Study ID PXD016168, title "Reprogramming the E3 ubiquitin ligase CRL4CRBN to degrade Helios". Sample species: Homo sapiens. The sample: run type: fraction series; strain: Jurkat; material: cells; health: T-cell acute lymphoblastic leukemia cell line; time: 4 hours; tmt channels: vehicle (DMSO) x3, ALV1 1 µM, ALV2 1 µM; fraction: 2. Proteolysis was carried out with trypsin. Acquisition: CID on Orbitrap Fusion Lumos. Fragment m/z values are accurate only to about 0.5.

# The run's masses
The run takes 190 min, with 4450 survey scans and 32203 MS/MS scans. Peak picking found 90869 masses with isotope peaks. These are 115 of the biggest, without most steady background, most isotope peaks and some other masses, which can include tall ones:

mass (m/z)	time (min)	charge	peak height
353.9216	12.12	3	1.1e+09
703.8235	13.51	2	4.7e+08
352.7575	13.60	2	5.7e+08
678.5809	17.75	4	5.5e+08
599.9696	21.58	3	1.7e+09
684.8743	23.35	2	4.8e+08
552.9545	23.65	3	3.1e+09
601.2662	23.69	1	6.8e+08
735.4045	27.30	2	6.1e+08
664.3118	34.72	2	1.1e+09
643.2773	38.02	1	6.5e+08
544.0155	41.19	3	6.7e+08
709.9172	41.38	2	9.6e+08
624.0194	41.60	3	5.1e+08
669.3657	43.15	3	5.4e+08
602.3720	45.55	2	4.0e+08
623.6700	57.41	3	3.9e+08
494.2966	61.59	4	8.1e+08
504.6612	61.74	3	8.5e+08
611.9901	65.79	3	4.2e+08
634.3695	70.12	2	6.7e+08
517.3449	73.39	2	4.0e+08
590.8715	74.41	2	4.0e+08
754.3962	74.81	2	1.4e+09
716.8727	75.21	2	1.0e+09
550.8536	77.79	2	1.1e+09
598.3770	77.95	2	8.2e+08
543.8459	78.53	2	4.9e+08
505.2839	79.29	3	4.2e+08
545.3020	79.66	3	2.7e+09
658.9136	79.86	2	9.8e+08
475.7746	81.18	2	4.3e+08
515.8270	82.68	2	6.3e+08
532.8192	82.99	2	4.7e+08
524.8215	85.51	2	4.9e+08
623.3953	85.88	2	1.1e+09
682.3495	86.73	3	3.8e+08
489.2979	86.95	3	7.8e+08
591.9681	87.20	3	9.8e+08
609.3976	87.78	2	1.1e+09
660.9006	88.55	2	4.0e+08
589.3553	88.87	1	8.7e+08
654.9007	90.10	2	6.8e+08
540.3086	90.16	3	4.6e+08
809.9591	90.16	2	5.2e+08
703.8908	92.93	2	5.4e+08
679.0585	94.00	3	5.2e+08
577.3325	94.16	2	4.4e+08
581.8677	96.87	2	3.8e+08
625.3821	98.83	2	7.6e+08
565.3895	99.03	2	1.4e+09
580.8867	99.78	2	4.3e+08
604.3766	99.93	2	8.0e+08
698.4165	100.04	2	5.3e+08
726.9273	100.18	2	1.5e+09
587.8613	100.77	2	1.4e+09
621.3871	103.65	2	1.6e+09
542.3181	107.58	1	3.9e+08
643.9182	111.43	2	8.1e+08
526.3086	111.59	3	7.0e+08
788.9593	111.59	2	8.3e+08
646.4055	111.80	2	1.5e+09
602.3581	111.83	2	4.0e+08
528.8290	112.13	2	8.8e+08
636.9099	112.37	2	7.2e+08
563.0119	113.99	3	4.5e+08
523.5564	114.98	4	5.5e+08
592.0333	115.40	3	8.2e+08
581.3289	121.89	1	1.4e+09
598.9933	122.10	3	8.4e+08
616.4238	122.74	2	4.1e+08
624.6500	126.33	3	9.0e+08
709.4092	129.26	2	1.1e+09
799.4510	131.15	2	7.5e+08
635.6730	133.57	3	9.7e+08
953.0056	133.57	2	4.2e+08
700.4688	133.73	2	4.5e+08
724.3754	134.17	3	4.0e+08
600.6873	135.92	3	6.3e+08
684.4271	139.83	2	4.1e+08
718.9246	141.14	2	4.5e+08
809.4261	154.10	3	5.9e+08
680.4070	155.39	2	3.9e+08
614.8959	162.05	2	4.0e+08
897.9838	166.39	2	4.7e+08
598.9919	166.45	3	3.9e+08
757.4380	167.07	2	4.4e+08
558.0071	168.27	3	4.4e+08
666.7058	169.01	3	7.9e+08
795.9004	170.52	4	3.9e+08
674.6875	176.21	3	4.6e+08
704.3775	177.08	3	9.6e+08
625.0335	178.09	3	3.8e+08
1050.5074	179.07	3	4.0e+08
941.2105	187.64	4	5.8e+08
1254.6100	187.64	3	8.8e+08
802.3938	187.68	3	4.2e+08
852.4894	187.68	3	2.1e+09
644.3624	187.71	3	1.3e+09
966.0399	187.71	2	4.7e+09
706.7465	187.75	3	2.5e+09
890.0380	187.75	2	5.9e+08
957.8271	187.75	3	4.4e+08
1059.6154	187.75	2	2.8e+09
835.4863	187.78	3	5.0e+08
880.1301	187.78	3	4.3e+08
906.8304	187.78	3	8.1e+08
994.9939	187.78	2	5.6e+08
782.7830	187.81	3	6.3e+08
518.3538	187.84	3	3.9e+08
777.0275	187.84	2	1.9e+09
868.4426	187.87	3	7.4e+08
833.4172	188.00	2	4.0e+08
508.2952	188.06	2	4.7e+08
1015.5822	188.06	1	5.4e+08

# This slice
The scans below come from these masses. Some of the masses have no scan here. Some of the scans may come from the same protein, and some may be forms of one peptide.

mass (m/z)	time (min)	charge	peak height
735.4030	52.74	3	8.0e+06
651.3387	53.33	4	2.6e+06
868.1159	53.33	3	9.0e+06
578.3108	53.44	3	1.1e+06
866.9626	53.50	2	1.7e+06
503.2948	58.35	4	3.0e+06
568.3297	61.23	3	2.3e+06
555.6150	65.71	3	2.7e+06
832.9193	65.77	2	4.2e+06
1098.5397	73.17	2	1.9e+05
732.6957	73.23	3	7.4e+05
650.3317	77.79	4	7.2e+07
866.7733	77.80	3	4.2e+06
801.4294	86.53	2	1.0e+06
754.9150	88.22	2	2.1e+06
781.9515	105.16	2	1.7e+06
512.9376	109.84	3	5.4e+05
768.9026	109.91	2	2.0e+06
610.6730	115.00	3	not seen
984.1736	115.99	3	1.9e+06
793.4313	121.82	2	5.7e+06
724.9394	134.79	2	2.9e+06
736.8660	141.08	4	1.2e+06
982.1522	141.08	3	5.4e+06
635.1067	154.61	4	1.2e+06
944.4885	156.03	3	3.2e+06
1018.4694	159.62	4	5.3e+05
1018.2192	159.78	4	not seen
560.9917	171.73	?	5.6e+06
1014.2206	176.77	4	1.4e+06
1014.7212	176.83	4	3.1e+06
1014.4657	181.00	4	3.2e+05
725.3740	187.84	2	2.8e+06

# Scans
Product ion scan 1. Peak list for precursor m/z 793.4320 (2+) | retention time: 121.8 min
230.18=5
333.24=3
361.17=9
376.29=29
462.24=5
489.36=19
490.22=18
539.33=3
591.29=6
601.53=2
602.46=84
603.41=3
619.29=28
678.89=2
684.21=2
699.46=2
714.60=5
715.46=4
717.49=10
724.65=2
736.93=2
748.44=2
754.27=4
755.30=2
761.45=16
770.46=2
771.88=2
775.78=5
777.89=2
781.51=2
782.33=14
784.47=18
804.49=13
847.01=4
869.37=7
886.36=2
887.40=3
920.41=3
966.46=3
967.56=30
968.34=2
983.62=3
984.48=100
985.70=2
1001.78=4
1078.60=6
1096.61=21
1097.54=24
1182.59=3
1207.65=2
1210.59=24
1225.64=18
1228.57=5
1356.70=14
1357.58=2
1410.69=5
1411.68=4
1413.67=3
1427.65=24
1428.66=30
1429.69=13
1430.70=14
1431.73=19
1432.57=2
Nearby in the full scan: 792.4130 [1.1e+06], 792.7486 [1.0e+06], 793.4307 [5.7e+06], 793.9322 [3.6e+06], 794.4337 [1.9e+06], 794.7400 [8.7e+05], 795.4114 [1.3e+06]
Likeliest peptide: (+229.16)-MEEYSDLLK(+229.16) (firm)
Source protein: Nesprin-2 (SYNE2, Q8WXH0)
Fragment matches:
333.24  a1
361.17  b1
376.29  y1
462.24  a2
489.36  y2
490.22  b2
591.29  a3
602.46  y3
603.41  y3 isotope
619.29  b3
699.46  y4-H2O
717.49  y4
754.27  a4
782.33  b4
784.47  p-H2O 2+
804.49  y5
869.37  b5
966.46  b6-H2O
967.56  y6
984.48  b6
1078.60  y7-H2O
1096.61  y7
1097.54  b7
1182.59  a8
1207.65  y8-H2O
1210.59  b8
1225.64  y8

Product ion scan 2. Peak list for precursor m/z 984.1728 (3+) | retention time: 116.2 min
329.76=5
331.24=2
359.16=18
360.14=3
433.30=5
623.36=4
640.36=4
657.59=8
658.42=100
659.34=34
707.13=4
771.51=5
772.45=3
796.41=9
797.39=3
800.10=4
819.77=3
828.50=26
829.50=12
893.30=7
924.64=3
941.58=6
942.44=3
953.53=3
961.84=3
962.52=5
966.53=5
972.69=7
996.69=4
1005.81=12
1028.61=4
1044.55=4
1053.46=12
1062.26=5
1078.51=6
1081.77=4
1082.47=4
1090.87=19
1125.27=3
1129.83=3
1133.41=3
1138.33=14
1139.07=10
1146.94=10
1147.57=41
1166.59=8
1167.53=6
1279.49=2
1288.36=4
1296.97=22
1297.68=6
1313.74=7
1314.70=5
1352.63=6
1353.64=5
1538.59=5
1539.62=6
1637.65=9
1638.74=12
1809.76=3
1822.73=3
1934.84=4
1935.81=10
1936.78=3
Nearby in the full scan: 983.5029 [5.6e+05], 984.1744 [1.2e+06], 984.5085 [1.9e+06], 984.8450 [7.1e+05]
Likeliest peptide: (+229.16)-EPPGWGQGQGEGEVGNNSLGLPQGK(+229.16) (firm)
Source protein: Transcription factor IIIB 50 kDa subunit (BRF2, Q9HAW0)
Fragment matches:
329.76  y4 2+
331.24  a1
359.16  b1
360.14  b1 isotope
433.30  y2
640.36  y4-H2O
657.59  y11 2+
658.42  y4
659.34  y4 isotope
707.13  y12 2+
796.41  b5
797.39  b5 isotope
800.10  y14 2+
828.50  y6
829.50  y6 isotope
924.64  y7-NH3
941.58  y7
942.44  y7 isotope
961.84  b17 2+
1005.81  b18 2+
1028.61  y8
1053.46  b19-H2O 2+ or b19-NH3 2+
1078.51  y20 2+
1090.87  b20 2+
1138.33  b21-H2O 2+
1146.94  b21 2+
1166.59  b9
1167.53  b9 isotope
1296.97  y24 2+
1313.74  y11
1314.70  y11 isotope
1352.63  b11
1353.64  b11 isotope
1538.59  b13
1637.65  b14

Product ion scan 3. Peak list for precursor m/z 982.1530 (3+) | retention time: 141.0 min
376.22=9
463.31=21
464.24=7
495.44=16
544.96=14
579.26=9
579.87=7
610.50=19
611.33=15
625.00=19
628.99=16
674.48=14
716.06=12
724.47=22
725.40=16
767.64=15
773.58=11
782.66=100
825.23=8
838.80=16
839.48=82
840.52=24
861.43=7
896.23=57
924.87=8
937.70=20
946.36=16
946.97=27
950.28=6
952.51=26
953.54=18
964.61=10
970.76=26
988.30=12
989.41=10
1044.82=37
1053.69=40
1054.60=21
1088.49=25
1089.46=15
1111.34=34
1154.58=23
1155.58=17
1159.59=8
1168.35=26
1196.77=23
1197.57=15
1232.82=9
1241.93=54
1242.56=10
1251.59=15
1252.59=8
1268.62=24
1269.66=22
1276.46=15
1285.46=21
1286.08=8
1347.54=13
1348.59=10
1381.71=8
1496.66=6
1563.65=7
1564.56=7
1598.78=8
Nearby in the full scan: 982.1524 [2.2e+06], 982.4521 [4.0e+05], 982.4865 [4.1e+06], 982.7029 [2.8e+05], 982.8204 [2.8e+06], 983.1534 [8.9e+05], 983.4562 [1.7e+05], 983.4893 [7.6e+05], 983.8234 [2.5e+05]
Likeliest peptide: (+229.16)-EHDSYQVC(+57.02)VTDLNTTLDNFSK(+229.16) (firm)
Source protein: Nesprin-2 (SYNE2, Q8WXH0)
Fragment matches:
376.22  y1
463.31  y2
464.24  y2 isotope
495.44  b6 2+
544.96  b7 2+
610.50  y3
625.00  b8 2+
674.48  b9 2+
716.06  b10-H2O 2+
724.47  y4
773.58  b11-H2O 2+
782.66  b11 2+
838.80  b12 2+
839.48  y5
840.52  y5 isotope
861.43  b5
896.23  b13 2+
946.36  b14 2+
952.51  y6
953.54  y6 isotope
1053.69  b16 2+ or y7
1088.49  b7
1089.46  b7 isotope
1111.34  b17 2+
1154.58  y8
1155.58  y8 isotope
1168.35  b18 2+
1241.93  b19 2+
1251.59  y9-NH3
1252.59  y9-NH3 isotope
1268.62  y9
1269.66  y9 isotope
1285.46  b20 2+ or y20-NH3 2+
1347.54  b9
1348.59  b9 isotope
1381.71  y10
1496.66  y11
1563.65  b11
1564.56  b11 isotope

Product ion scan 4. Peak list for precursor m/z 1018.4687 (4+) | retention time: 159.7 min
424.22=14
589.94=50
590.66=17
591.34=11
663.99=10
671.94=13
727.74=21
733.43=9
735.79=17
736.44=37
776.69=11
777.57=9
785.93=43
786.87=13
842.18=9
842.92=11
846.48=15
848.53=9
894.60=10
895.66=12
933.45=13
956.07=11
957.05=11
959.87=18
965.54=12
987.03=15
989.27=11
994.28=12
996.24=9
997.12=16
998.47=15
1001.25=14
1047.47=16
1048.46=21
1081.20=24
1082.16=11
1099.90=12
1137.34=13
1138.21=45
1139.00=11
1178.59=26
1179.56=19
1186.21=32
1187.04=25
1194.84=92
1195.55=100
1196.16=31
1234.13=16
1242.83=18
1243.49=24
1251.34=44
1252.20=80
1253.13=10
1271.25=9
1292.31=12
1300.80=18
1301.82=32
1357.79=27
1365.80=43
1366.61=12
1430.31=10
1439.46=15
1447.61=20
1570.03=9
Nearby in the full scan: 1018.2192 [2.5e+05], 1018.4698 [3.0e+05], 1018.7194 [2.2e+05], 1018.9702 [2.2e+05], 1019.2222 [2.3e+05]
Likeliest peptide: (+229.16)-AM(+15.99)NGNLSNMYEVLNNNEESLTC(+57.02)GIEQHTGENVSR as its M+1 isotope (fair) or (+229.16)-AM(+15.99)NGNLSN(+0.98)MYEVLNNNEESLTC(+57.02)GIEQHTGENVSR (speculative) or (+229.16)-AM(+15.99)NGNLSNMYEVLNNN(+0.98)EESLTC(+57.02)GIEQHTGENVSR (speculative)
Source protein: Magnesium transporter NIPA2 (NIPA2, Q8N8Q9), if the peptide is right
Fragment matches (best match):
589.94  b9 2+
591.34  a4
663.99  y12 2+
733.43  b5
846.48  b6
894.60  y16 2+
933.45  b7
1047.47  b8
1178.59  b9
1179.56  b9 isotope
1194.84  y21 2+
1251.34  y22 2+
1300.80  y23 2+

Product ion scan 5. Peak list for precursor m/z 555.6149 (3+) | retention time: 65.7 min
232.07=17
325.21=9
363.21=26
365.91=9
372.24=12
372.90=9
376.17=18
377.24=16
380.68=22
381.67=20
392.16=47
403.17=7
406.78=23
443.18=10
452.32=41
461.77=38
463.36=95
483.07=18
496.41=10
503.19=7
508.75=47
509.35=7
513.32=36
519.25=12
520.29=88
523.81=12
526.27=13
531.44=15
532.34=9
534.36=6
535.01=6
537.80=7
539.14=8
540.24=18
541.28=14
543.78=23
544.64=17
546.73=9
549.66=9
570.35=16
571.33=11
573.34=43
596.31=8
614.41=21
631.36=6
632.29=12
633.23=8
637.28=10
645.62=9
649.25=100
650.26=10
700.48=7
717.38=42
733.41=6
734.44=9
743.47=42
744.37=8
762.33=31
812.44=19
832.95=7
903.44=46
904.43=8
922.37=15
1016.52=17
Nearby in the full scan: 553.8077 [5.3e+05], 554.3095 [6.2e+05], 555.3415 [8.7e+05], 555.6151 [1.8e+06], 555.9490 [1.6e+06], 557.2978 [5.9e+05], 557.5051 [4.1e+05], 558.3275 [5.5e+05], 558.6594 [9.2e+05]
Likeliest peptide: (+229.16)-ALVTEC(+57.02)LEQC(+57.02)GR (firm)
Source protein: Nesprin-2 (SYNE2, Q8WXH0)
Fragment matches:
232.07  y2
325.21  y5 2+
392.16  y3
443.18  b6-H2O 2+
452.32  b6 2+
461.77  y7 2+
503.19  y4-NH3
508.75  b7 2+
513.32  b3
520.29  y4
526.27  y8 2+
549.66  p-H2O 3+
573.34  b8 2+
596.31  b4-H2O
614.41  b4
631.36  y5-H2O
637.28  b9 2+
649.25  y5
650.26  y5 isotope
717.38  b10 2+
743.47  b5
744.37  b5 isotope
762.33  y6
903.44  b6
904.43  b6 isotope
922.37  y7
1016.52  b7

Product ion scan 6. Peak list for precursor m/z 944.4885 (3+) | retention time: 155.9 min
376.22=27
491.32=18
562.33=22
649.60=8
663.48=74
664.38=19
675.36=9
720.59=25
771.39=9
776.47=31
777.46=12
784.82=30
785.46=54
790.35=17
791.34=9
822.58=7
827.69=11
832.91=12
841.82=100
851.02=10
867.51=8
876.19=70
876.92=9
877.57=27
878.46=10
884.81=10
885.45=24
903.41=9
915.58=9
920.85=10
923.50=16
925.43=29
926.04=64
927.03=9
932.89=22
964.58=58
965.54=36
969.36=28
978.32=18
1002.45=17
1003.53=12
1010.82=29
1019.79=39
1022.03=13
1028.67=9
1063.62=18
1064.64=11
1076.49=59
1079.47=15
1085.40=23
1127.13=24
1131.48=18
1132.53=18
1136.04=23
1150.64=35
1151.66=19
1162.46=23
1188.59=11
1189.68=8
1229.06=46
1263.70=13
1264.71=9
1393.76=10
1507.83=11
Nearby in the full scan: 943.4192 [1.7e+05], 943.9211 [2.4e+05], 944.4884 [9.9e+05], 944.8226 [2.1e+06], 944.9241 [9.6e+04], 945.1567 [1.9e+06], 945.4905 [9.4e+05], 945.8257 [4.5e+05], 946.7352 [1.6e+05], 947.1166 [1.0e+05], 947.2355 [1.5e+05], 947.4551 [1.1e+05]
Likeliest peptide: (+229.16)-GSWDDLVEGHNELSVSTLTADK(+229.16) (firm)
Source protein: Activating signal cointegrator 1 complex subunit 3 (ASCC3, Q8N3C0)
Fragment matches:
376.22  y1
491.32  y2
562.33  y3
663.48  y4
664.38  y4 isotope
675.36  b4
720.59  b11 2+
776.47  y5
777.46  y5 isotope
784.82  b12 2+
790.35  b5
791.34  b5 isotope
822.58  y13 2+
841.82  b13 2+
851.02  y14 2+
876.19  b14-H2O 2+
877.57  y6
878.46  y6 isotope
884.81  b14 2+
903.41  b6
915.58  y15 2+
925.43  b15-H2O 2+
964.58  y7
965.54  y7 isotope
1002.45  b7
1003.53  b7 isotope
1022.03  y17 2+
1028.67  b17 2+
1063.62  y8
1064.64  y8 isotope
1076.49  b18-H2O 2+ or b18-NH3 2+
1079.47  y18 2+
1131.48  b8
1150.64  y9
1151.66  y9 isotope
1188.59  b9
1189.68  b9 isotope
1229.06  b21 2+
1263.70  y10
1264.71  y10 isotope

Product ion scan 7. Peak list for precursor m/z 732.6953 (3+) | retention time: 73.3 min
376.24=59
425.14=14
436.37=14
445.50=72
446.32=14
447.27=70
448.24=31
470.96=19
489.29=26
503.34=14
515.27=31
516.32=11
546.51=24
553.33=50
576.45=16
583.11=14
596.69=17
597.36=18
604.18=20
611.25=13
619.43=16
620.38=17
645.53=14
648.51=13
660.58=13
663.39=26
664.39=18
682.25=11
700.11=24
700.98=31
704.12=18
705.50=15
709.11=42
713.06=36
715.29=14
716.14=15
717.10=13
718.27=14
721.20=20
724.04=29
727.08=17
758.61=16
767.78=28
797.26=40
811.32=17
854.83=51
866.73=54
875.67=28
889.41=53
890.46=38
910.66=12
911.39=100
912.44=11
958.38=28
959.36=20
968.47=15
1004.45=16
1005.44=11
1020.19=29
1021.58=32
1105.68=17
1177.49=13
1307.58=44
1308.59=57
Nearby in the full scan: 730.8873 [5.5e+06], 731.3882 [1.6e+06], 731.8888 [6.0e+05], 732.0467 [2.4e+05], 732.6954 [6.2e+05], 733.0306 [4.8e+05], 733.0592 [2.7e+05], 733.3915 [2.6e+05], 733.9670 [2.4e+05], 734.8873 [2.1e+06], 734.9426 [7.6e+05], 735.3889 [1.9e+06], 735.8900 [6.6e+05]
Likeliest peptide: (+229.16)-GDLPSDSGFSDPESEAK(+229.16) (firm)
Source protein: Histone-lysine N-methyltransferase, H3 lysine-79 specific (DOT1L, Q8TEK3)
Fragment matches:
376.24  y1
445.50  y6 2+
447.27  y2
515.27  b3
516.32  b3 isotope
546.51  y8 2+
553.33  b9 2+
576.45  y3
596.69  b10 2+
648.51  y10 2+
663.39  y4
767.78  b13 2+
811.32  b14 2+
875.67  b15 2+
889.41  y6
890.46  y6 isotope
911.39  b16 2+
958.38  b8
959.36  b8 isotope
1004.45  y7
1005.44  y7 isotope
1307.58  b11

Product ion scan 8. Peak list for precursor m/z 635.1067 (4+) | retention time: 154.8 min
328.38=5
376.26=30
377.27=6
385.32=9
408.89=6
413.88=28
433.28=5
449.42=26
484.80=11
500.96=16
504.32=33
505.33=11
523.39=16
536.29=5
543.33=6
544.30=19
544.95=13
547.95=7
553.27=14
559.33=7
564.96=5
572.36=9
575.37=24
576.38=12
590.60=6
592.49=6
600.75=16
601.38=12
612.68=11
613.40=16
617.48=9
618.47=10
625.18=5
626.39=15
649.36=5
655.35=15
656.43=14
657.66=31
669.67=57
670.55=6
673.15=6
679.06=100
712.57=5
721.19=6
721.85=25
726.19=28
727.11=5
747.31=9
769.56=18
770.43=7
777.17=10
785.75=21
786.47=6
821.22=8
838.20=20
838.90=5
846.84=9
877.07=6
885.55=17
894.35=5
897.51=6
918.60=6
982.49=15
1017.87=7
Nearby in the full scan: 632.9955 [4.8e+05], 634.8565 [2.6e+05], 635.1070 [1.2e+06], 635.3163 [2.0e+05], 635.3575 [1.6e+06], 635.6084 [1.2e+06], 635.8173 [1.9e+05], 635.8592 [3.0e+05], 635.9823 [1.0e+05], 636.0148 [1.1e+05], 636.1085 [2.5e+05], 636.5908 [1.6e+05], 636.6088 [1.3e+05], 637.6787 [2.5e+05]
Likeliest peptide: (+229.16)-NAQLLGAAQQLLSHC(+57.02)QAQK(+229.16) (firm)
Source protein: Histone-lysine N-methyltransferase, H3 lysine-79 specific (DOT1L, Q8TEK3)
Fragment matches:
376.26  y1
377.27  y1 isotope
500.96  y6 2+
504.32  y2
505.33  y2 isotope
543.33  b3
544.30  y7 2+
575.37  y3
576.38  y3 isotope
657.66  y9 2+
669.67  b11 2+
721.85  y10 2+
769.56  b5 or b13 2+
785.75  y11 2+
821.22  y12 2+
838.20  b14 2+
897.51  b7
982.49  y6-H2O or b16 2+

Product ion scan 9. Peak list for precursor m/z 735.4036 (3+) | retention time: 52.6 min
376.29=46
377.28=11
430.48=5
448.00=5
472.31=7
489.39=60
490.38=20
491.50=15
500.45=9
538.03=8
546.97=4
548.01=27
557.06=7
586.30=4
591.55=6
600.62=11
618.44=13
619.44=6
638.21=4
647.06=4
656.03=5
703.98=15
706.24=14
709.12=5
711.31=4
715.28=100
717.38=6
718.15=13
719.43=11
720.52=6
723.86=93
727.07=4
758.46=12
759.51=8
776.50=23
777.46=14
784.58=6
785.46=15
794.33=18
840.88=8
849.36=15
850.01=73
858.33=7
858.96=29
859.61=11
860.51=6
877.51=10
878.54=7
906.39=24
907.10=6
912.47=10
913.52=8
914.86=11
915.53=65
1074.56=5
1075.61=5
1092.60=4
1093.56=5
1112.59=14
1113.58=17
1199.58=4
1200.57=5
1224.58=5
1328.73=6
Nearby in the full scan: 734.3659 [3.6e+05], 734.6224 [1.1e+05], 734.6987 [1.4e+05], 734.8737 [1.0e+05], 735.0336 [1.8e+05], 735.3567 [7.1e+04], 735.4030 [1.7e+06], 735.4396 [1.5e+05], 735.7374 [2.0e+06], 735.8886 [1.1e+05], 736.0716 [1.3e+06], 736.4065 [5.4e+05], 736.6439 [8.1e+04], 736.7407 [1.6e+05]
Likeliest peptide: (+229.16)-QNPNTQSLSQTGTELK(+229.16) (firm)
Source protein: ATP-dependent DNA helicase DDX11 (DDX11, Q96FC9) (or a close relative)
Fragment matches:
376.29  y1
377.28  y1 isotope
489.39  y2
490.38  y2 isotope
500.45  b7 2+
538.03  y8-H2O 2+
546.97  y8 2+
548.01  b8-H2O 2+
557.06  b8 2+
600.62  b9 2+
618.44  y3
619.44  y3 isotope
647.06  y10 2+
715.28  b11 2+
719.43  y4
720.52  y4 isotope
758.46  y5-H2O
776.50  y5
777.46  y5 isotope
784.58  b5
794.33  b13 2+
849.36  b14-H2O 2+
859.61  y6-H2O
877.51  y6
878.54  y6 isotope
912.47  b6
913.52  b6 isotope
914.86  b15 2+ or y15-H2O 2+
1075.61  y8-NH3
1092.60  y8
1112.59  b8
1199.58  b9

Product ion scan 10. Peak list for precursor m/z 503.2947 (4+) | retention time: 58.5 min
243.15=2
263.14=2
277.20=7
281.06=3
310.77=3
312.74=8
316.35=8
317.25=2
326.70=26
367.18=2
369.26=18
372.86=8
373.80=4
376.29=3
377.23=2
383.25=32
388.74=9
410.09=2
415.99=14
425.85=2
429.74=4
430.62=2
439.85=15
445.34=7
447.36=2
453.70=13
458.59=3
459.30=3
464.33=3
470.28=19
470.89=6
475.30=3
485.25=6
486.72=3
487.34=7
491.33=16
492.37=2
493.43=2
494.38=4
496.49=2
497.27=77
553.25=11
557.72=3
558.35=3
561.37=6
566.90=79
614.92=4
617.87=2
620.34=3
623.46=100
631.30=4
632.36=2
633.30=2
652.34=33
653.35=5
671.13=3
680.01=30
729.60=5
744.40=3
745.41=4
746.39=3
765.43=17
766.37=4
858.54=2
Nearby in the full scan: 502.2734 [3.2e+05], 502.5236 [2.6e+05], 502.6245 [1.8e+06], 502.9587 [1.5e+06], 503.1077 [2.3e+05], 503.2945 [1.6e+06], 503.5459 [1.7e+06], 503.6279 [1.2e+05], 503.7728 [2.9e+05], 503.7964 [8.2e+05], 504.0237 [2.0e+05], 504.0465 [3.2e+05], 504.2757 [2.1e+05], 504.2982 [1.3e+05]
Likeliest peptide: (+229.16)-HGEVILENIRPM(+15.99)K(+229.16) (firm)
Source protein: Nesprin-2 (SYNE2, Q8WXH0)
Fragment matches:
326.70  b4 2+
367.18  b1
376.29  y1
383.25  b5 2+
388.74  y4 2+
415.99  y8 3+
439.85  b6 2+
453.70  y9 3+
553.25  b3
561.37  b8 2+
566.90  y7 2+
620.34  y3
623.46  y8 2+
652.34  b4
653.35  b4 isotope
680.01  y9 2+
729.60  y10 2+
744.40  b11 2+
765.43  b5
766.37  b5 isotope

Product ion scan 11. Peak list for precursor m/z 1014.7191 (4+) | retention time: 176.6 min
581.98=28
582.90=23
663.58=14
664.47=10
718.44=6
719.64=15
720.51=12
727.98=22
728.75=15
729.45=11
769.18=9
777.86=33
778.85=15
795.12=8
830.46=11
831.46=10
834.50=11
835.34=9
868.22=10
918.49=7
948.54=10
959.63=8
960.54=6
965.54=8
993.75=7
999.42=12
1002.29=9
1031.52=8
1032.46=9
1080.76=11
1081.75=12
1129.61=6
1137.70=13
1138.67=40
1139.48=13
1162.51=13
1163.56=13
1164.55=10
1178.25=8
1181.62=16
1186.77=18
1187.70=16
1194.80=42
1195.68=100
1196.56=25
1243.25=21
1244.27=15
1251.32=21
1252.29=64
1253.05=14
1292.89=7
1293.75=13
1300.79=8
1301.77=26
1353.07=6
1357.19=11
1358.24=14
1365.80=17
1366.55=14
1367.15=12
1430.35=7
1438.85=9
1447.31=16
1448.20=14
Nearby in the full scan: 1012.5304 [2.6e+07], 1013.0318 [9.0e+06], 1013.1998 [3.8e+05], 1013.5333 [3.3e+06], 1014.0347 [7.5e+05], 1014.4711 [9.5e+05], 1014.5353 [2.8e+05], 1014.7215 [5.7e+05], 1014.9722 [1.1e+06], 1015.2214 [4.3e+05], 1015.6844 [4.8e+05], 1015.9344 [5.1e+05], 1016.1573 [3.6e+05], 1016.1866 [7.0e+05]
Likeliest peptide: (+229.16)-AMN(+0.98)GNLSNMYEVLNNNEESLTC(+57.02)GIEQHTGENVSR as its M+1 isotope (tentative) or (+229.16)-AMNGN(+0.98)LSNMYEVLNNNEESLTC(+57.02)GIEQHTGENVSR as its M+1 isotope (speculative)
Source protein: Magnesium transporter NIPA2 (NIPA2, Q8N8Q9), if the peptide is right
Fragment matches (best match):
718.44  b5
777.86  b12 2+
834.50  y22 3+ or b13 2+
918.49  b7
1032.46  b8
1080.76  y19 2+
1137.70  y20 2+
1163.56  b9
1164.55  b9 isotope
1178.25  b19 2+
1194.80  y21 2+
1251.32  y22 2+
1252.29  y33 3+
1300.79  y23 2+

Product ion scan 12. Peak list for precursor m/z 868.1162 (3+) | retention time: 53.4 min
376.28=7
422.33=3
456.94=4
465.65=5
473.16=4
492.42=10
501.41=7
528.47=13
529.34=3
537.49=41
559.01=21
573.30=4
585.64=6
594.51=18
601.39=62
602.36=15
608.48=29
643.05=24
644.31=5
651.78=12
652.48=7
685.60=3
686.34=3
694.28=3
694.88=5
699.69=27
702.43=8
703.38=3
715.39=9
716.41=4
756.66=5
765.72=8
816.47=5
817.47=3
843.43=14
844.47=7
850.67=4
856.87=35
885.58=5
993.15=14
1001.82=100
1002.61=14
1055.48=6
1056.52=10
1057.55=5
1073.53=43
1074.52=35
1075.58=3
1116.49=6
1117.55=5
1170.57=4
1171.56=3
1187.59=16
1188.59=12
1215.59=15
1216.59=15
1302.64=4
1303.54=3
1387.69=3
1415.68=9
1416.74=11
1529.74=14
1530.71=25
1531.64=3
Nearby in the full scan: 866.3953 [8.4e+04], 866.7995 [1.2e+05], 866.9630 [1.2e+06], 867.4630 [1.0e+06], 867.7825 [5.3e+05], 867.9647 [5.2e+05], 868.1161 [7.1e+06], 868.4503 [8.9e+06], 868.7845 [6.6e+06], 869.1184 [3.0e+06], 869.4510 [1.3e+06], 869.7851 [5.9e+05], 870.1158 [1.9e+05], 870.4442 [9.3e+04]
Likeliest peptide: (+229.16)-SQQAAQSADVSLNPC(+57.02)NTPQK(+229.16) (firm)
Source protein: Centromere protein F (CENPF, P49454)
Fragment matches:
376.28  y1
537.49  y7 2+
559.01  b9 2+
573.30  b3
594.51  y8 2+
601.39  y3
602.36  y3 isotope
608.48  b10 2+
643.05  b11-H2O 2+
644.31  b4
651.78  b11 2+
694.28  y10 2+
702.43  y4
703.38  y4 isotope
715.39  b5
716.41  b5 isotope
765.72  b13 2+
816.47  y5
817.47  y5 isotope
843.43  b6
844.47  b6 isotope
1001.82  b17 2+
1055.48  y7-H2O
1056.52  y7-NH3
1057.55  y7-NH3 isotope
1073.53  y7
1074.52  y7 isotope
1116.49  b9
1170.57  y8-NH3
1171.56  y8-NH3 isotope
1187.59  y8
1188.59  y8 isotope
1215.59  b10
1216.59  b10 isotope
1302.64  b11
1303.54  b11 isotope
1387.69  y10
1415.68  b12
1529.74  b13

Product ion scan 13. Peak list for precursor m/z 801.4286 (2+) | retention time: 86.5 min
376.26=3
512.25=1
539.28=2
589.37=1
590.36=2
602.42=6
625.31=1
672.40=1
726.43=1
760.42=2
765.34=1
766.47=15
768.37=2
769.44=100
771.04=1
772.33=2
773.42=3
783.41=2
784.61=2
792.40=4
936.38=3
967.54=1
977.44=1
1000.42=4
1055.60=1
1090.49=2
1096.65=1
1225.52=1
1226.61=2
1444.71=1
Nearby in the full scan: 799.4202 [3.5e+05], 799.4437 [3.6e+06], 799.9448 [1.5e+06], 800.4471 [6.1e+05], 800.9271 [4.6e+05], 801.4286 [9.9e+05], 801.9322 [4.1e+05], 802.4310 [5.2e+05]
Relative to scan 1, the neutral mass is about 15.99 Da heavier. The peaks in common include scan 1's y1 and y3. Moved by the same mass: that scan's b6 to 1000.42, b8 to 1226.61.
Likeliest peptide: (+229.16)-M(+15.99)EEYSDLLK(+229.16) (good)
Source protein: Nesprin-2 (SYNE2, Q8WXH0)
Fragment matches:
376.26  y1
602.42  y3
792.40  p-H2O 2+
1000.42  b6
1226.61  b8

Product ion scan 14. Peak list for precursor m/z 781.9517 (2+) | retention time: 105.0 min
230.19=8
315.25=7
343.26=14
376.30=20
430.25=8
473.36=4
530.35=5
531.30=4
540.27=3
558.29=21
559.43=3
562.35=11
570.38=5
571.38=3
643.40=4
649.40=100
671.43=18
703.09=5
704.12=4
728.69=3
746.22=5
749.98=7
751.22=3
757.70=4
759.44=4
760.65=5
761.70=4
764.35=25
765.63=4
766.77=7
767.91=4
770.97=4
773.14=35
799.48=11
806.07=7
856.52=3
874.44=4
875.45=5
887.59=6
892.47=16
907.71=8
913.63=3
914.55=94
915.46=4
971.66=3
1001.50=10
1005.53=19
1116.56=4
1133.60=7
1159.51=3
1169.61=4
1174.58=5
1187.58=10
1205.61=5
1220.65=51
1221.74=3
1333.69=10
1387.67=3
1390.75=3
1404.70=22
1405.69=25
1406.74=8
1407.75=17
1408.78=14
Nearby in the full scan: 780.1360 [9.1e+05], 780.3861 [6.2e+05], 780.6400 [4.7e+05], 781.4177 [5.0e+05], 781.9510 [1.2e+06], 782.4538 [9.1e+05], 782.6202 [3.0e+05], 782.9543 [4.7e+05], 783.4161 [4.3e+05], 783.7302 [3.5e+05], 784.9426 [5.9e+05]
Likeliest peptide: (+229.16)-ISQLQDSWK(+229.16) (firm)
Source protein: Nesprin-2 (SYNE2, Q8WXH0)
Fragment matches:
315.25  a1
343.26  b1
376.30  y1
430.25  b2
530.35  a3
540.27  b3-H2O
558.29  b3
559.43  b3 isotope
562.35  y2
643.40  a4
649.40  y3
671.43  b4
764.35  y4
773.14  p-H2O 2+
799.48  b5
874.44  y5-H2O
875.45  y5-NH3
892.47  y5
914.55  b6
915.46  b6 isotope
1001.50  b7
1005.53  y6
1116.56  y7-NH3
1133.60  y7
1169.61  b8-H2O
1187.58  b8
1220.65  y8
1221.74  y8 isotope

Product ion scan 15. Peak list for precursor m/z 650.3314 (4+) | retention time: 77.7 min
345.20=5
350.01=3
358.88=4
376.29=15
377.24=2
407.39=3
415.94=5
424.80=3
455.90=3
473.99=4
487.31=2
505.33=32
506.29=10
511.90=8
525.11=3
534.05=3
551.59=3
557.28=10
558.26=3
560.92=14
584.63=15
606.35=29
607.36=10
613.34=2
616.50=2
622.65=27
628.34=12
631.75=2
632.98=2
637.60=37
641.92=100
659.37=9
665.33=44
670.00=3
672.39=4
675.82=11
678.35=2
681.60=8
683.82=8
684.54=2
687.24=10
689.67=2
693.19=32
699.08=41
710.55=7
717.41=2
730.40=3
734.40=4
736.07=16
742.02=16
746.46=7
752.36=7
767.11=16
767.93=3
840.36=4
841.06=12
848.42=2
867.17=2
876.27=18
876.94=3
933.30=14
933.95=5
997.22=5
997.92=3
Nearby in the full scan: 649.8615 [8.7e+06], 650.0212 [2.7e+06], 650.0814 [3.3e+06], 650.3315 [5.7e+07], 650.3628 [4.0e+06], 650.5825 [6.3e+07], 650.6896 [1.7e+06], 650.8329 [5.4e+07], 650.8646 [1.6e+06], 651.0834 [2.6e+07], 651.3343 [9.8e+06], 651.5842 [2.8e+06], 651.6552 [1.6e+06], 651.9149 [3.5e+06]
Likeliest peptide: (+229.16)-DPDDHTVC(+57.02)HLLFANQTEK(+229.16) (firm)
Source protein: NADH-cytochrome b5 reductase 3 (CYB5R3, P00387)
Fragment matches:
345.20  b1
376.29  y1
377.24  y1 isotope
505.33  y2
506.29  y2 isotope
511.90  b11 3+
557.28  b3
558.26  b3 isotope
560.92  b12 3+
584.63  b13 3+
606.35  y3
607.36  y3 isotope
622.65  b14 3+
665.33  b15 3+
672.39  b4
699.08  b16 3+
710.55  b10 2+
734.40  y4
742.02  b17 3+
767.11  b11 2+
848.42  y5
876.27  b13 2+
933.30  b14 2+
997.22  b15 2+

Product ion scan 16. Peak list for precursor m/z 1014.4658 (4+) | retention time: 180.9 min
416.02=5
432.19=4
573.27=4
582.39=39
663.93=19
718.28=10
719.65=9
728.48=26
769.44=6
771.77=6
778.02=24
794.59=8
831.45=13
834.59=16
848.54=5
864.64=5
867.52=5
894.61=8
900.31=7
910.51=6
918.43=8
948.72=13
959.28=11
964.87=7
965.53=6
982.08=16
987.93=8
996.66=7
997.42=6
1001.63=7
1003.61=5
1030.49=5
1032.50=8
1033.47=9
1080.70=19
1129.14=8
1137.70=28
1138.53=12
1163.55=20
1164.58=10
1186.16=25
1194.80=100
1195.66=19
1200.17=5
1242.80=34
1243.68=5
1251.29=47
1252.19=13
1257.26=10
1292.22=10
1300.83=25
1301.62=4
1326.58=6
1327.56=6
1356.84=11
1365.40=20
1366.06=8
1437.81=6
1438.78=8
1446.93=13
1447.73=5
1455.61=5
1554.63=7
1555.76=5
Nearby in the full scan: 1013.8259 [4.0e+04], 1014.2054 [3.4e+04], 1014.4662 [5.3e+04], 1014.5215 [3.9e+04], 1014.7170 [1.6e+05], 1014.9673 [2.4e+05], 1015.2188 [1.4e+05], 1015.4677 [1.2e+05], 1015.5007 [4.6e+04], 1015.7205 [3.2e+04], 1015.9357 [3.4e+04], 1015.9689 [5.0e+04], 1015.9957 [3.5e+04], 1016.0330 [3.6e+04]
Likeliest peptide: (+229.16)-AMN(+0.98)GNLSNMYEVLNNNEESLTC(+57.02)GIEQHTGENVSR (fair) or (+229.16)-AMNGN(+0.98)LSNMYEVLNNNEESLTC(+57.02)GIEQHTGENVSR (speculative)
The fragments leave the site open.
Source protein: Magnesium transporter NIPA2 (NIPA2, Q8N8Q9)
Fragment matches (best match):
432.19  b2
582.39  b9 2+
663.93  y12 2+ or b10 2+
718.28  b5
728.48  b11 2+
778.02  b12 2+
794.59  y14 2+
831.45  b6
834.59  y22 3+ or b13 2+
867.52  y23 3+
894.61  y16 2+
918.43  b7
948.72  b15 2+
959.28  y17 2+
964.87  y25 3+
1032.50  b8
1080.70  y19 2+
1137.70  y20 2+
1163.55  b9
1164.58  b9 isotope
1194.80  y21 2+
1251.29  y22 2+
1300.83  y23 2+
1365.40  y24 2+ or b22 2+
1446.93  y25 2+
1455.61  b11
1554.63  b12
1555.76  b12 isotope

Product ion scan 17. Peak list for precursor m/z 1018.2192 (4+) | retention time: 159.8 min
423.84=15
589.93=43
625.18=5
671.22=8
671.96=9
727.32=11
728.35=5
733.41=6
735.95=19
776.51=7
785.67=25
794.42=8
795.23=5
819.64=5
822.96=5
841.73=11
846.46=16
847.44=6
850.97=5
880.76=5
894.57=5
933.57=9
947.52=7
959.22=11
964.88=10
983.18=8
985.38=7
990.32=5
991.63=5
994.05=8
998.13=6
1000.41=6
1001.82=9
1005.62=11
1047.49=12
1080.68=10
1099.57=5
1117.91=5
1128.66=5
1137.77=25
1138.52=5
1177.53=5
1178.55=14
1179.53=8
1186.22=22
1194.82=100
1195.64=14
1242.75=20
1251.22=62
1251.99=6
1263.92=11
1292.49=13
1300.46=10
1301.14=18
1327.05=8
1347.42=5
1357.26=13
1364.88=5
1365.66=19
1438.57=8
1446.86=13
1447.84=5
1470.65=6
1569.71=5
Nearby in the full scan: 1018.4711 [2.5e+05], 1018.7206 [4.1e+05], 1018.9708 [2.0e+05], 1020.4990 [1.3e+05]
Likeliest peptide: (+229.16)-AM(+15.99)NGNLSNMYEVLNNNEESLTC(+57.02)GIEQHTGENVSR (firm)
Source protein: Magnesium transporter NIPA2 (NIPA2, Q8N8Q9)
Fragment matches:
423.84  b6 2+
589.93  b9 2+
733.41  b5
735.95  b11 2+
794.42  y14 2+
846.46  b6
847.44  b6 isotope
850.97  y15 2+
894.57  y16 2+
933.57  b7
959.22  y17 2+
964.88  y25 3+
1047.49  b8
1080.68  y19 2+
1128.66  y20-H2O 2+
1137.77  y20 2+
1178.55  b9
1179.53  b9 isotope
1194.82  y21 2+
1251.22  y22 2+
1300.46  y23 2+
1446.86  y25 2+
1470.65  b11

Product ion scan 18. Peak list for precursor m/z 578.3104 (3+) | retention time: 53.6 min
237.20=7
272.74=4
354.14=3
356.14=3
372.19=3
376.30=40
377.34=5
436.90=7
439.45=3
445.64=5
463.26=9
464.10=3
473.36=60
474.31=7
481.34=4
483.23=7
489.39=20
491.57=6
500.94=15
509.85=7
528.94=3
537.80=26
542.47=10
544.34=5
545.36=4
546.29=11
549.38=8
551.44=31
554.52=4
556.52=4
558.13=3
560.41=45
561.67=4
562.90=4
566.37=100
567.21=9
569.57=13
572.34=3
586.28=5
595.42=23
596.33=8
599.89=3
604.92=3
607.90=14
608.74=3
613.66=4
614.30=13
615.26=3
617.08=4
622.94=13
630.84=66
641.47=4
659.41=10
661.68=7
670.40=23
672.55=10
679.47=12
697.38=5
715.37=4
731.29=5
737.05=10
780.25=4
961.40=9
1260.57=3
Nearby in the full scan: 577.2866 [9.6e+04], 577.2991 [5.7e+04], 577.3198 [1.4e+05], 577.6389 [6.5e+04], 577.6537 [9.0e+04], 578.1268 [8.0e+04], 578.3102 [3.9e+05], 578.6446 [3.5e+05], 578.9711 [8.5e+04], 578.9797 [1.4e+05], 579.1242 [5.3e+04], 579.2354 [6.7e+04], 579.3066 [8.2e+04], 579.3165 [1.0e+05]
Likeliest peptide: EIEELTQENGTLK(+229.16) (firm)
Source protein: Centromere protein F (CENPF, P49454)
Fragment matches:
354.14  b3-H2O
372.19  b3
376.30  y1
377.34  y1 isotope
483.23  b4-H2O
489.39  y2
500.94  y7-H2O 2+ or b4
509.85  y7 2+
551.44  y8-H2O 2+
560.41  y8 2+
607.90  y9-H2O 2+
614.30  b5
615.26  b5 isotope
617.08  y9 2+
622.94  b11 2+
670.40  b12-H2O 2+
672.55  y10-H2O 2+
679.47  b12 2+
697.38  b6-H2O
715.37  b6
737.05  y11-H2O 2+

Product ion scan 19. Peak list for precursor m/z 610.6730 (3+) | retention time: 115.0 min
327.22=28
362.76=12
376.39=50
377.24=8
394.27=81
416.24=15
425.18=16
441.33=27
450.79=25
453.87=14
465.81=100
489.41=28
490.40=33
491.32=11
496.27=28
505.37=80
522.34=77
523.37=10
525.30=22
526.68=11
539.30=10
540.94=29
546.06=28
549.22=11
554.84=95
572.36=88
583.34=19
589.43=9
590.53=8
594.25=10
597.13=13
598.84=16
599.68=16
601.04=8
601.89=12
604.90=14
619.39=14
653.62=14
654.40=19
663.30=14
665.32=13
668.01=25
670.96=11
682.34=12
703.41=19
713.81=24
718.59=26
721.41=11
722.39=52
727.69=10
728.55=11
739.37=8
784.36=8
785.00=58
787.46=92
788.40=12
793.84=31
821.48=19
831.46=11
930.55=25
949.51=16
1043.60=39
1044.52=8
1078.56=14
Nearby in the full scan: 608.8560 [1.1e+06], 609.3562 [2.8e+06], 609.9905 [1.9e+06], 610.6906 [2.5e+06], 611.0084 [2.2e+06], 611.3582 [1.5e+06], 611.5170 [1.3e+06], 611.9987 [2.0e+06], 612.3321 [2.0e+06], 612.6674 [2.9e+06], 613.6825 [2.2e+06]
Likeliest peptide: (+229.16)-SAHQVEQVLLAYSR (firm)
Source protein: ATP-dependent DNA helicase DDX11 (DDX11, Q96FC9) (or a close relative)
Fragment matches:
327.22  b4 2+
425.18  y3
441.33  b6 2+
496.27  y4
505.37  b7 2+
525.30  b3
554.84  b8 2+
589.43  y10 2+
604.90  p-H2O 3+
653.62  y11 2+
668.01  b10 2+
703.41  b11 2+
722.39  y6
785.00  b12 2+
821.48  y7
949.51  y8
1078.56  y9

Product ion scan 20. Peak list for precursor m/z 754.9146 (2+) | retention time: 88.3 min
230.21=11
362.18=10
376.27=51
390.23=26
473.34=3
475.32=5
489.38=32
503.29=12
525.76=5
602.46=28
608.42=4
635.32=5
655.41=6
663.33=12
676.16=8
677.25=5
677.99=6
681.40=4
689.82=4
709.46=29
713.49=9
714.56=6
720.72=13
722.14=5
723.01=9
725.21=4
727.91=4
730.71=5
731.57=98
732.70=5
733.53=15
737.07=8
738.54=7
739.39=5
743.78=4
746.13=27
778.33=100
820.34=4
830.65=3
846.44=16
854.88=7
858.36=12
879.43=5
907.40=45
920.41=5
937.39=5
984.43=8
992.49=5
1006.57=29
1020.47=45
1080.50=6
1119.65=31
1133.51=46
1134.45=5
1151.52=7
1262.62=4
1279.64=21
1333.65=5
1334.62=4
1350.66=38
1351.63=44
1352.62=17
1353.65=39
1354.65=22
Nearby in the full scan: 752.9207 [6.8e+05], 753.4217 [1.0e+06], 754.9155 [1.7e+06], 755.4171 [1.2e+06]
Likeliest peptide: (+229.16)-C(+57.02)LC(+57.02)DEIIK(+229.16) (firm)
Source protein: Nesprin-2 (SYNE2, Q8WXH0)
Fragment matches:
362.18  a1
376.27  y1
390.23  b1
475.32  a2
489.38  y2
503.29  b2
602.46  y3
635.32  a3
663.33  b3
713.49  y4-H2O
731.57  y4
732.70  y4 isotope
746.13  p-H2O 2+
778.33  b4
846.44  y5
879.43  a5
907.40  b5
992.49  a6
1006.57  y6
1020.47  b6
1119.65  y7
1133.51  b7
1134.45  b7 isotope

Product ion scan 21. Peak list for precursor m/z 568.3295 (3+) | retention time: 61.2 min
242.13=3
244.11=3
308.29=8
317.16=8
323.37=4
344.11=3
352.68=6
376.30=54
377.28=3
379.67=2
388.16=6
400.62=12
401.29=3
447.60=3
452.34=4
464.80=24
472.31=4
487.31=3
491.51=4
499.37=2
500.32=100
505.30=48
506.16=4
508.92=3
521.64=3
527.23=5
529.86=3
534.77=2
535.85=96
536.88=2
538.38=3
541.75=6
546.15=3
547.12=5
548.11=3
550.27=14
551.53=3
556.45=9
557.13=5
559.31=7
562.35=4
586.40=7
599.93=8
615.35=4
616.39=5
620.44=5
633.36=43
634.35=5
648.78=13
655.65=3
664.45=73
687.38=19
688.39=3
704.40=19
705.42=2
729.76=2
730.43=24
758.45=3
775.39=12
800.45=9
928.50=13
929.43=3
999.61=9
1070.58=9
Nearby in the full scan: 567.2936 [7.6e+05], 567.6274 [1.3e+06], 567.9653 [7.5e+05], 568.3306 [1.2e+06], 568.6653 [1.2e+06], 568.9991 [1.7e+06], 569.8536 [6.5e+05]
Likeliest peptide: (+229.16)-ELSQLQAAQEK(+229.16) (firm)
Source protein: Centromere protein F (CENPF, P49454)
Fragment matches:
317.16  y3 2+
352.68  y4 2+
376.30  y1
377.28  y1 isotope
400.62  b5 2+
452.34  y6 2+
464.80  b6 2+
472.31  b2
487.31  y2-H2O
500.32  b7 2+
505.30  y2
506.16  y2 isotope
508.92  y7 2+
535.85  b8 2+
559.31  b3
599.93  b9 2+
615.35  y3-H2O
633.36  y3
634.35  y3 isotope
664.45  b10 2+
687.38  b4
688.39  b4 isotope
704.40  y4
705.42  y4 isotope
758.45  y5-NH3
775.39  y5
800.45  b5
928.50  b6
929.43  b6 isotope
999.61  b7
1070.58  b8

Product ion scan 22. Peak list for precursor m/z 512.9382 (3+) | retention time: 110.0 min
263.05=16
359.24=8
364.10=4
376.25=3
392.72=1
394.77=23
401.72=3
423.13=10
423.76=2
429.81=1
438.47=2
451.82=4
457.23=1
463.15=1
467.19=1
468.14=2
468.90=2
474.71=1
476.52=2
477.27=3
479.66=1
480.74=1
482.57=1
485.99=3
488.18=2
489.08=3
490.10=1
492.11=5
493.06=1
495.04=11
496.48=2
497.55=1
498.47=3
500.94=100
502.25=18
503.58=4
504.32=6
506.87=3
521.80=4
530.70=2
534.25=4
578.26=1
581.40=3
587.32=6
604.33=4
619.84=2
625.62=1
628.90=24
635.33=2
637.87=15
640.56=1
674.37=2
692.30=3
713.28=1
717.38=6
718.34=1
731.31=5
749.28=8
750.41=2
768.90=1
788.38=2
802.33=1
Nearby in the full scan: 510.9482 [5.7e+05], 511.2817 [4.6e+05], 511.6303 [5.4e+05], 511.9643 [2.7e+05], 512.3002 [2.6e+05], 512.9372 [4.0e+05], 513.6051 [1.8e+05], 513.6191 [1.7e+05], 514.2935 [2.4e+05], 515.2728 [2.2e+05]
Likeliest peptide: (+229.16)-SVGMIAGGTGITPM(+15.99) (good)
Source protein: NADH-cytochrome b5 reductase 3 (CYB5R3, P00387)
Fragment matches:
263.05  y2
359.24  b5 2+
364.10  y3
394.77  b6 2+
423.13  b7 2+
451.82  b8 2+
477.27  y4
502.25  b9 2+
521.80  b10-H2O 2+
534.25  y5
604.33  b4
628.90  b12-H2O 2+
637.87  b12 2+
692.30  y7
717.38  b5
718.34  b5 isotope
731.31  y8-H2O
749.28  y8
750.41  y8 isotope

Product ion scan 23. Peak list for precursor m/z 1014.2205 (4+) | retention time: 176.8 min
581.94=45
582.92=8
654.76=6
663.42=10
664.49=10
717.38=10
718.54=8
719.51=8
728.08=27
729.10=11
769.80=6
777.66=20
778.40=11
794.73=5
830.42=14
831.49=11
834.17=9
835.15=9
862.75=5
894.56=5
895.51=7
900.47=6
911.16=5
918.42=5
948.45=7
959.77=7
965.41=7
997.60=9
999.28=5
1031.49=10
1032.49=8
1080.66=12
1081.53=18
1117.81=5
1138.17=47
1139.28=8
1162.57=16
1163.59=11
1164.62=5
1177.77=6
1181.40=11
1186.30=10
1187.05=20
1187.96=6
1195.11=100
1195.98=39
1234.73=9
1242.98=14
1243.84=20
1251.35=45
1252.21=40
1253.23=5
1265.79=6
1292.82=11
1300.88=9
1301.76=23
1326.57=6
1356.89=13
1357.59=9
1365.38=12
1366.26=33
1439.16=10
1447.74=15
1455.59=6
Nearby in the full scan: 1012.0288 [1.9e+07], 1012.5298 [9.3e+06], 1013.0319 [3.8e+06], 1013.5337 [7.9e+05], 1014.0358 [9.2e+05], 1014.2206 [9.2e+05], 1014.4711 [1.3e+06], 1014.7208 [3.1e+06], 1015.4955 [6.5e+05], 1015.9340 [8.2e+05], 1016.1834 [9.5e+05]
Relative to scan 17, this peptide measures about 15.99 Da lighter. The peaks in common include scan 17's y16 2+, y19 2+, y22 2+ and y23 2+. Moved by the same mass, divided by the ion's charge: that scan's b5 to 717.38, b6 to 830.42, b8 to 1031.49, b9 to 1162.57, b9 2+ to 581.94.
Likeliest peptide: (+229.16)-AMNGNLSNMYEVLNNNEESLTC(+57.02)GIEQHTGENVSR (good)
Source protein: Magnesium transporter NIPA2 (NIPA2, Q8N8Q9)
Fragment matches:
581.94  b9 2+
717.38  b5
830.42  b6
894.56  y16 2+
900.47  b7-NH3
1031.49  b8
1032.49  b8 isotope
1080.66  y19 2+
1162.57  b9
1163.59  b9 isotope
1177.77  b19 2+
1251.35  y22 2+
1300.88  y23 2+
1326.57  y12
1365.38  y24 2+

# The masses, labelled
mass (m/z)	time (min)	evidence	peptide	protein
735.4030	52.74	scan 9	(+229.16)-QNPNTQSLSQTGTELK(+229.16)	DDX11 (or a close relative)
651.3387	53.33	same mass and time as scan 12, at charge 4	(+229.16)-SQQAAQSADVSLNPC(+57.02)NTPQK(+229.16)	CENPF
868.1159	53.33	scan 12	(+229.16)-SQQAAQSADVSLNPC(+57.02)NTPQK(+229.16)	CENPF
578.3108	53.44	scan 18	EIEELTQENGTLK(+229.16)	CENPF
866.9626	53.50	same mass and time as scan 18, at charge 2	EIEELTQENGTLK(+229.16)	CENPF
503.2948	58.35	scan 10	(+229.16)-HGEVILENIRPM(+15.99)K(+229.16)	SYNE2
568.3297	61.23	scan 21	(+229.16)-ELSQLQAAQEK(+229.16)	CENPF
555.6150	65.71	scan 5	(+229.16)-ALVTEC(+57.02)LEQC(+57.02)GR	SYNE2
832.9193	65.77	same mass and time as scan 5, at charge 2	(+229.16)-ALVTEC(+57.02)LEQC(+57.02)GR	SYNE2
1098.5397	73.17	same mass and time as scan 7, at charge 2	(+229.16)-GDLPSDSGFSDPESEAK(+229.16)	DOT1L
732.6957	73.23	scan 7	(+229.16)-GDLPSDSGFSDPESEAK(+229.16)	DOT1L
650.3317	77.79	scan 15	(+229.16)-DPDDHTVC(+57.02)HLLFANQTEK(+229.16)	CYB5R3
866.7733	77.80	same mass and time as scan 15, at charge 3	(+229.16)-DPDDHTVC(+57.02)HLLFANQTEK(+229.16)	CYB5R3
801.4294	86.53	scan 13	(+229.16)-M(+15.99)EEYSDLLK(+229.16)	SYNE2
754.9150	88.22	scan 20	(+229.16)-C(+57.02)LC(+57.02)DEIIK(+229.16)	SYNE2
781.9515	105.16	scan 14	(+229.16)-ISQLQDSWK(+229.16)	SYNE2
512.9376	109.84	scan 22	(+229.16)-SVGMIAGGTGITPM(+15.99)	CYB5R3
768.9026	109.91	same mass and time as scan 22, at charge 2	(+229.16)-SVGMIAGGTGITPM(+15.99)	CYB5R3
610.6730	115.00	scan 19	(+229.16)-SAHQVEQVLLAYSR	DDX11 (or a close relative)
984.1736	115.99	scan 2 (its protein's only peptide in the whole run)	(+229.16)-EPPGWGQGQGEGEVGNNSLGLPQGK(+229.16)	BRF2 (rests on one peptide)
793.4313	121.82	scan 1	(+229.16)-MEEYSDLLK(+229.16)	SYNE2
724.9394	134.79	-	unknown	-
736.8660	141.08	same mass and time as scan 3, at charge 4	(+229.16)-EHDSYQVC(+57.02)VTDLNTTLDNFSK(+229.16)	SYNE2
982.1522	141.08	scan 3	(+229.16)-EHDSYQVC(+57.02)VTDLNTTLDNFSK(+229.16)	SYNE2
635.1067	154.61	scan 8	(+229.16)-NAQLLGAAQQLLSHC(+57.02)QAQK(+229.16)	DOT1L
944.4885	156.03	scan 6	(+229.16)-GSWDDLVEGHNELSVSTLTADK(+229.16)	ASCC3
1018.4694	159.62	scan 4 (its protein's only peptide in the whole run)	(+229.16)-AM(+15.99)NGNLSNMYEVLNNNEESLTC(+57.02)GIEQHTGENVSR as its M+1 isotope (uncertain)	NIPA2, if the peptide is right (rests on one peptide)
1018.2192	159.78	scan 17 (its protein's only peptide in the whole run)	(+229.16)-AM(+15.99)NGNLSNMYEVLNNNEESLTC(+57.02)GIEQHTGENVSR	NIPA2 (rests on one peptide)
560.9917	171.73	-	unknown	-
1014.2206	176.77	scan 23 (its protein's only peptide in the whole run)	(+229.16)-AMNGNLSNMYEVLNNNEESLTC(+57.02)GIEQHTGENVSR	NIPA2 (rests on one peptide)
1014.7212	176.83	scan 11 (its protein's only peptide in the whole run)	(+229.16)-AMN(+0.98)GNLSNMYEVLNNNEESLTC(+57.02)GIEQHTGENVSR as its M+1 isotope (only a guess)	NIPA2, if the peptide is right (rests on one peptide)
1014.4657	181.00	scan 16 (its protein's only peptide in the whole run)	(+229.16)-AMN(+0.98)GNLSNMYEVLNNNEESLTC(+57.02)GIEQHTGENVSR (site uncertain)	NIPA2 (rests on one peptide)
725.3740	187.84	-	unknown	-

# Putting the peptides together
- Scans 1, 3, 5, 10, 13, 14 and 20: 6 peptides of Nesprin-2 (SYNE2, Q8WXH0). These scans cover residues 1521-1532, 2250-2270, 3096-3103, 3787-3795, 3929-3941 and 5784-5792 of its 6885 residues.
- Scans 7 and 8: 2 peptides of Histone-lysine N-methyltransferase, H3 lysine-79 specific (DOT1L, Q8TEK3). These scans cover residues 522-540 and 1026-1042 of its 1537 residues.
- Scans 9 and 19: 2 peptides of ATP-dependent DNA helicase DDX11 (DDX11, Q96FC9). These scans cover residues 461-476 and 741-754 of its 970 residues. Each could also come from a close relative.
- Scans 12, 18 and 21: 3 peptides of Centromere protein F (CENPF, P49454). These scans cover residues 128-147, 968-980 and 2815-2825 of its 3114 residues.
- Scans 15 and 22: 2 peptides of NADH-cytochrome b5 reductase 3 (CYB5R3, P00387). These scans cover residues 174-187 and 197-214 of its 301 residues.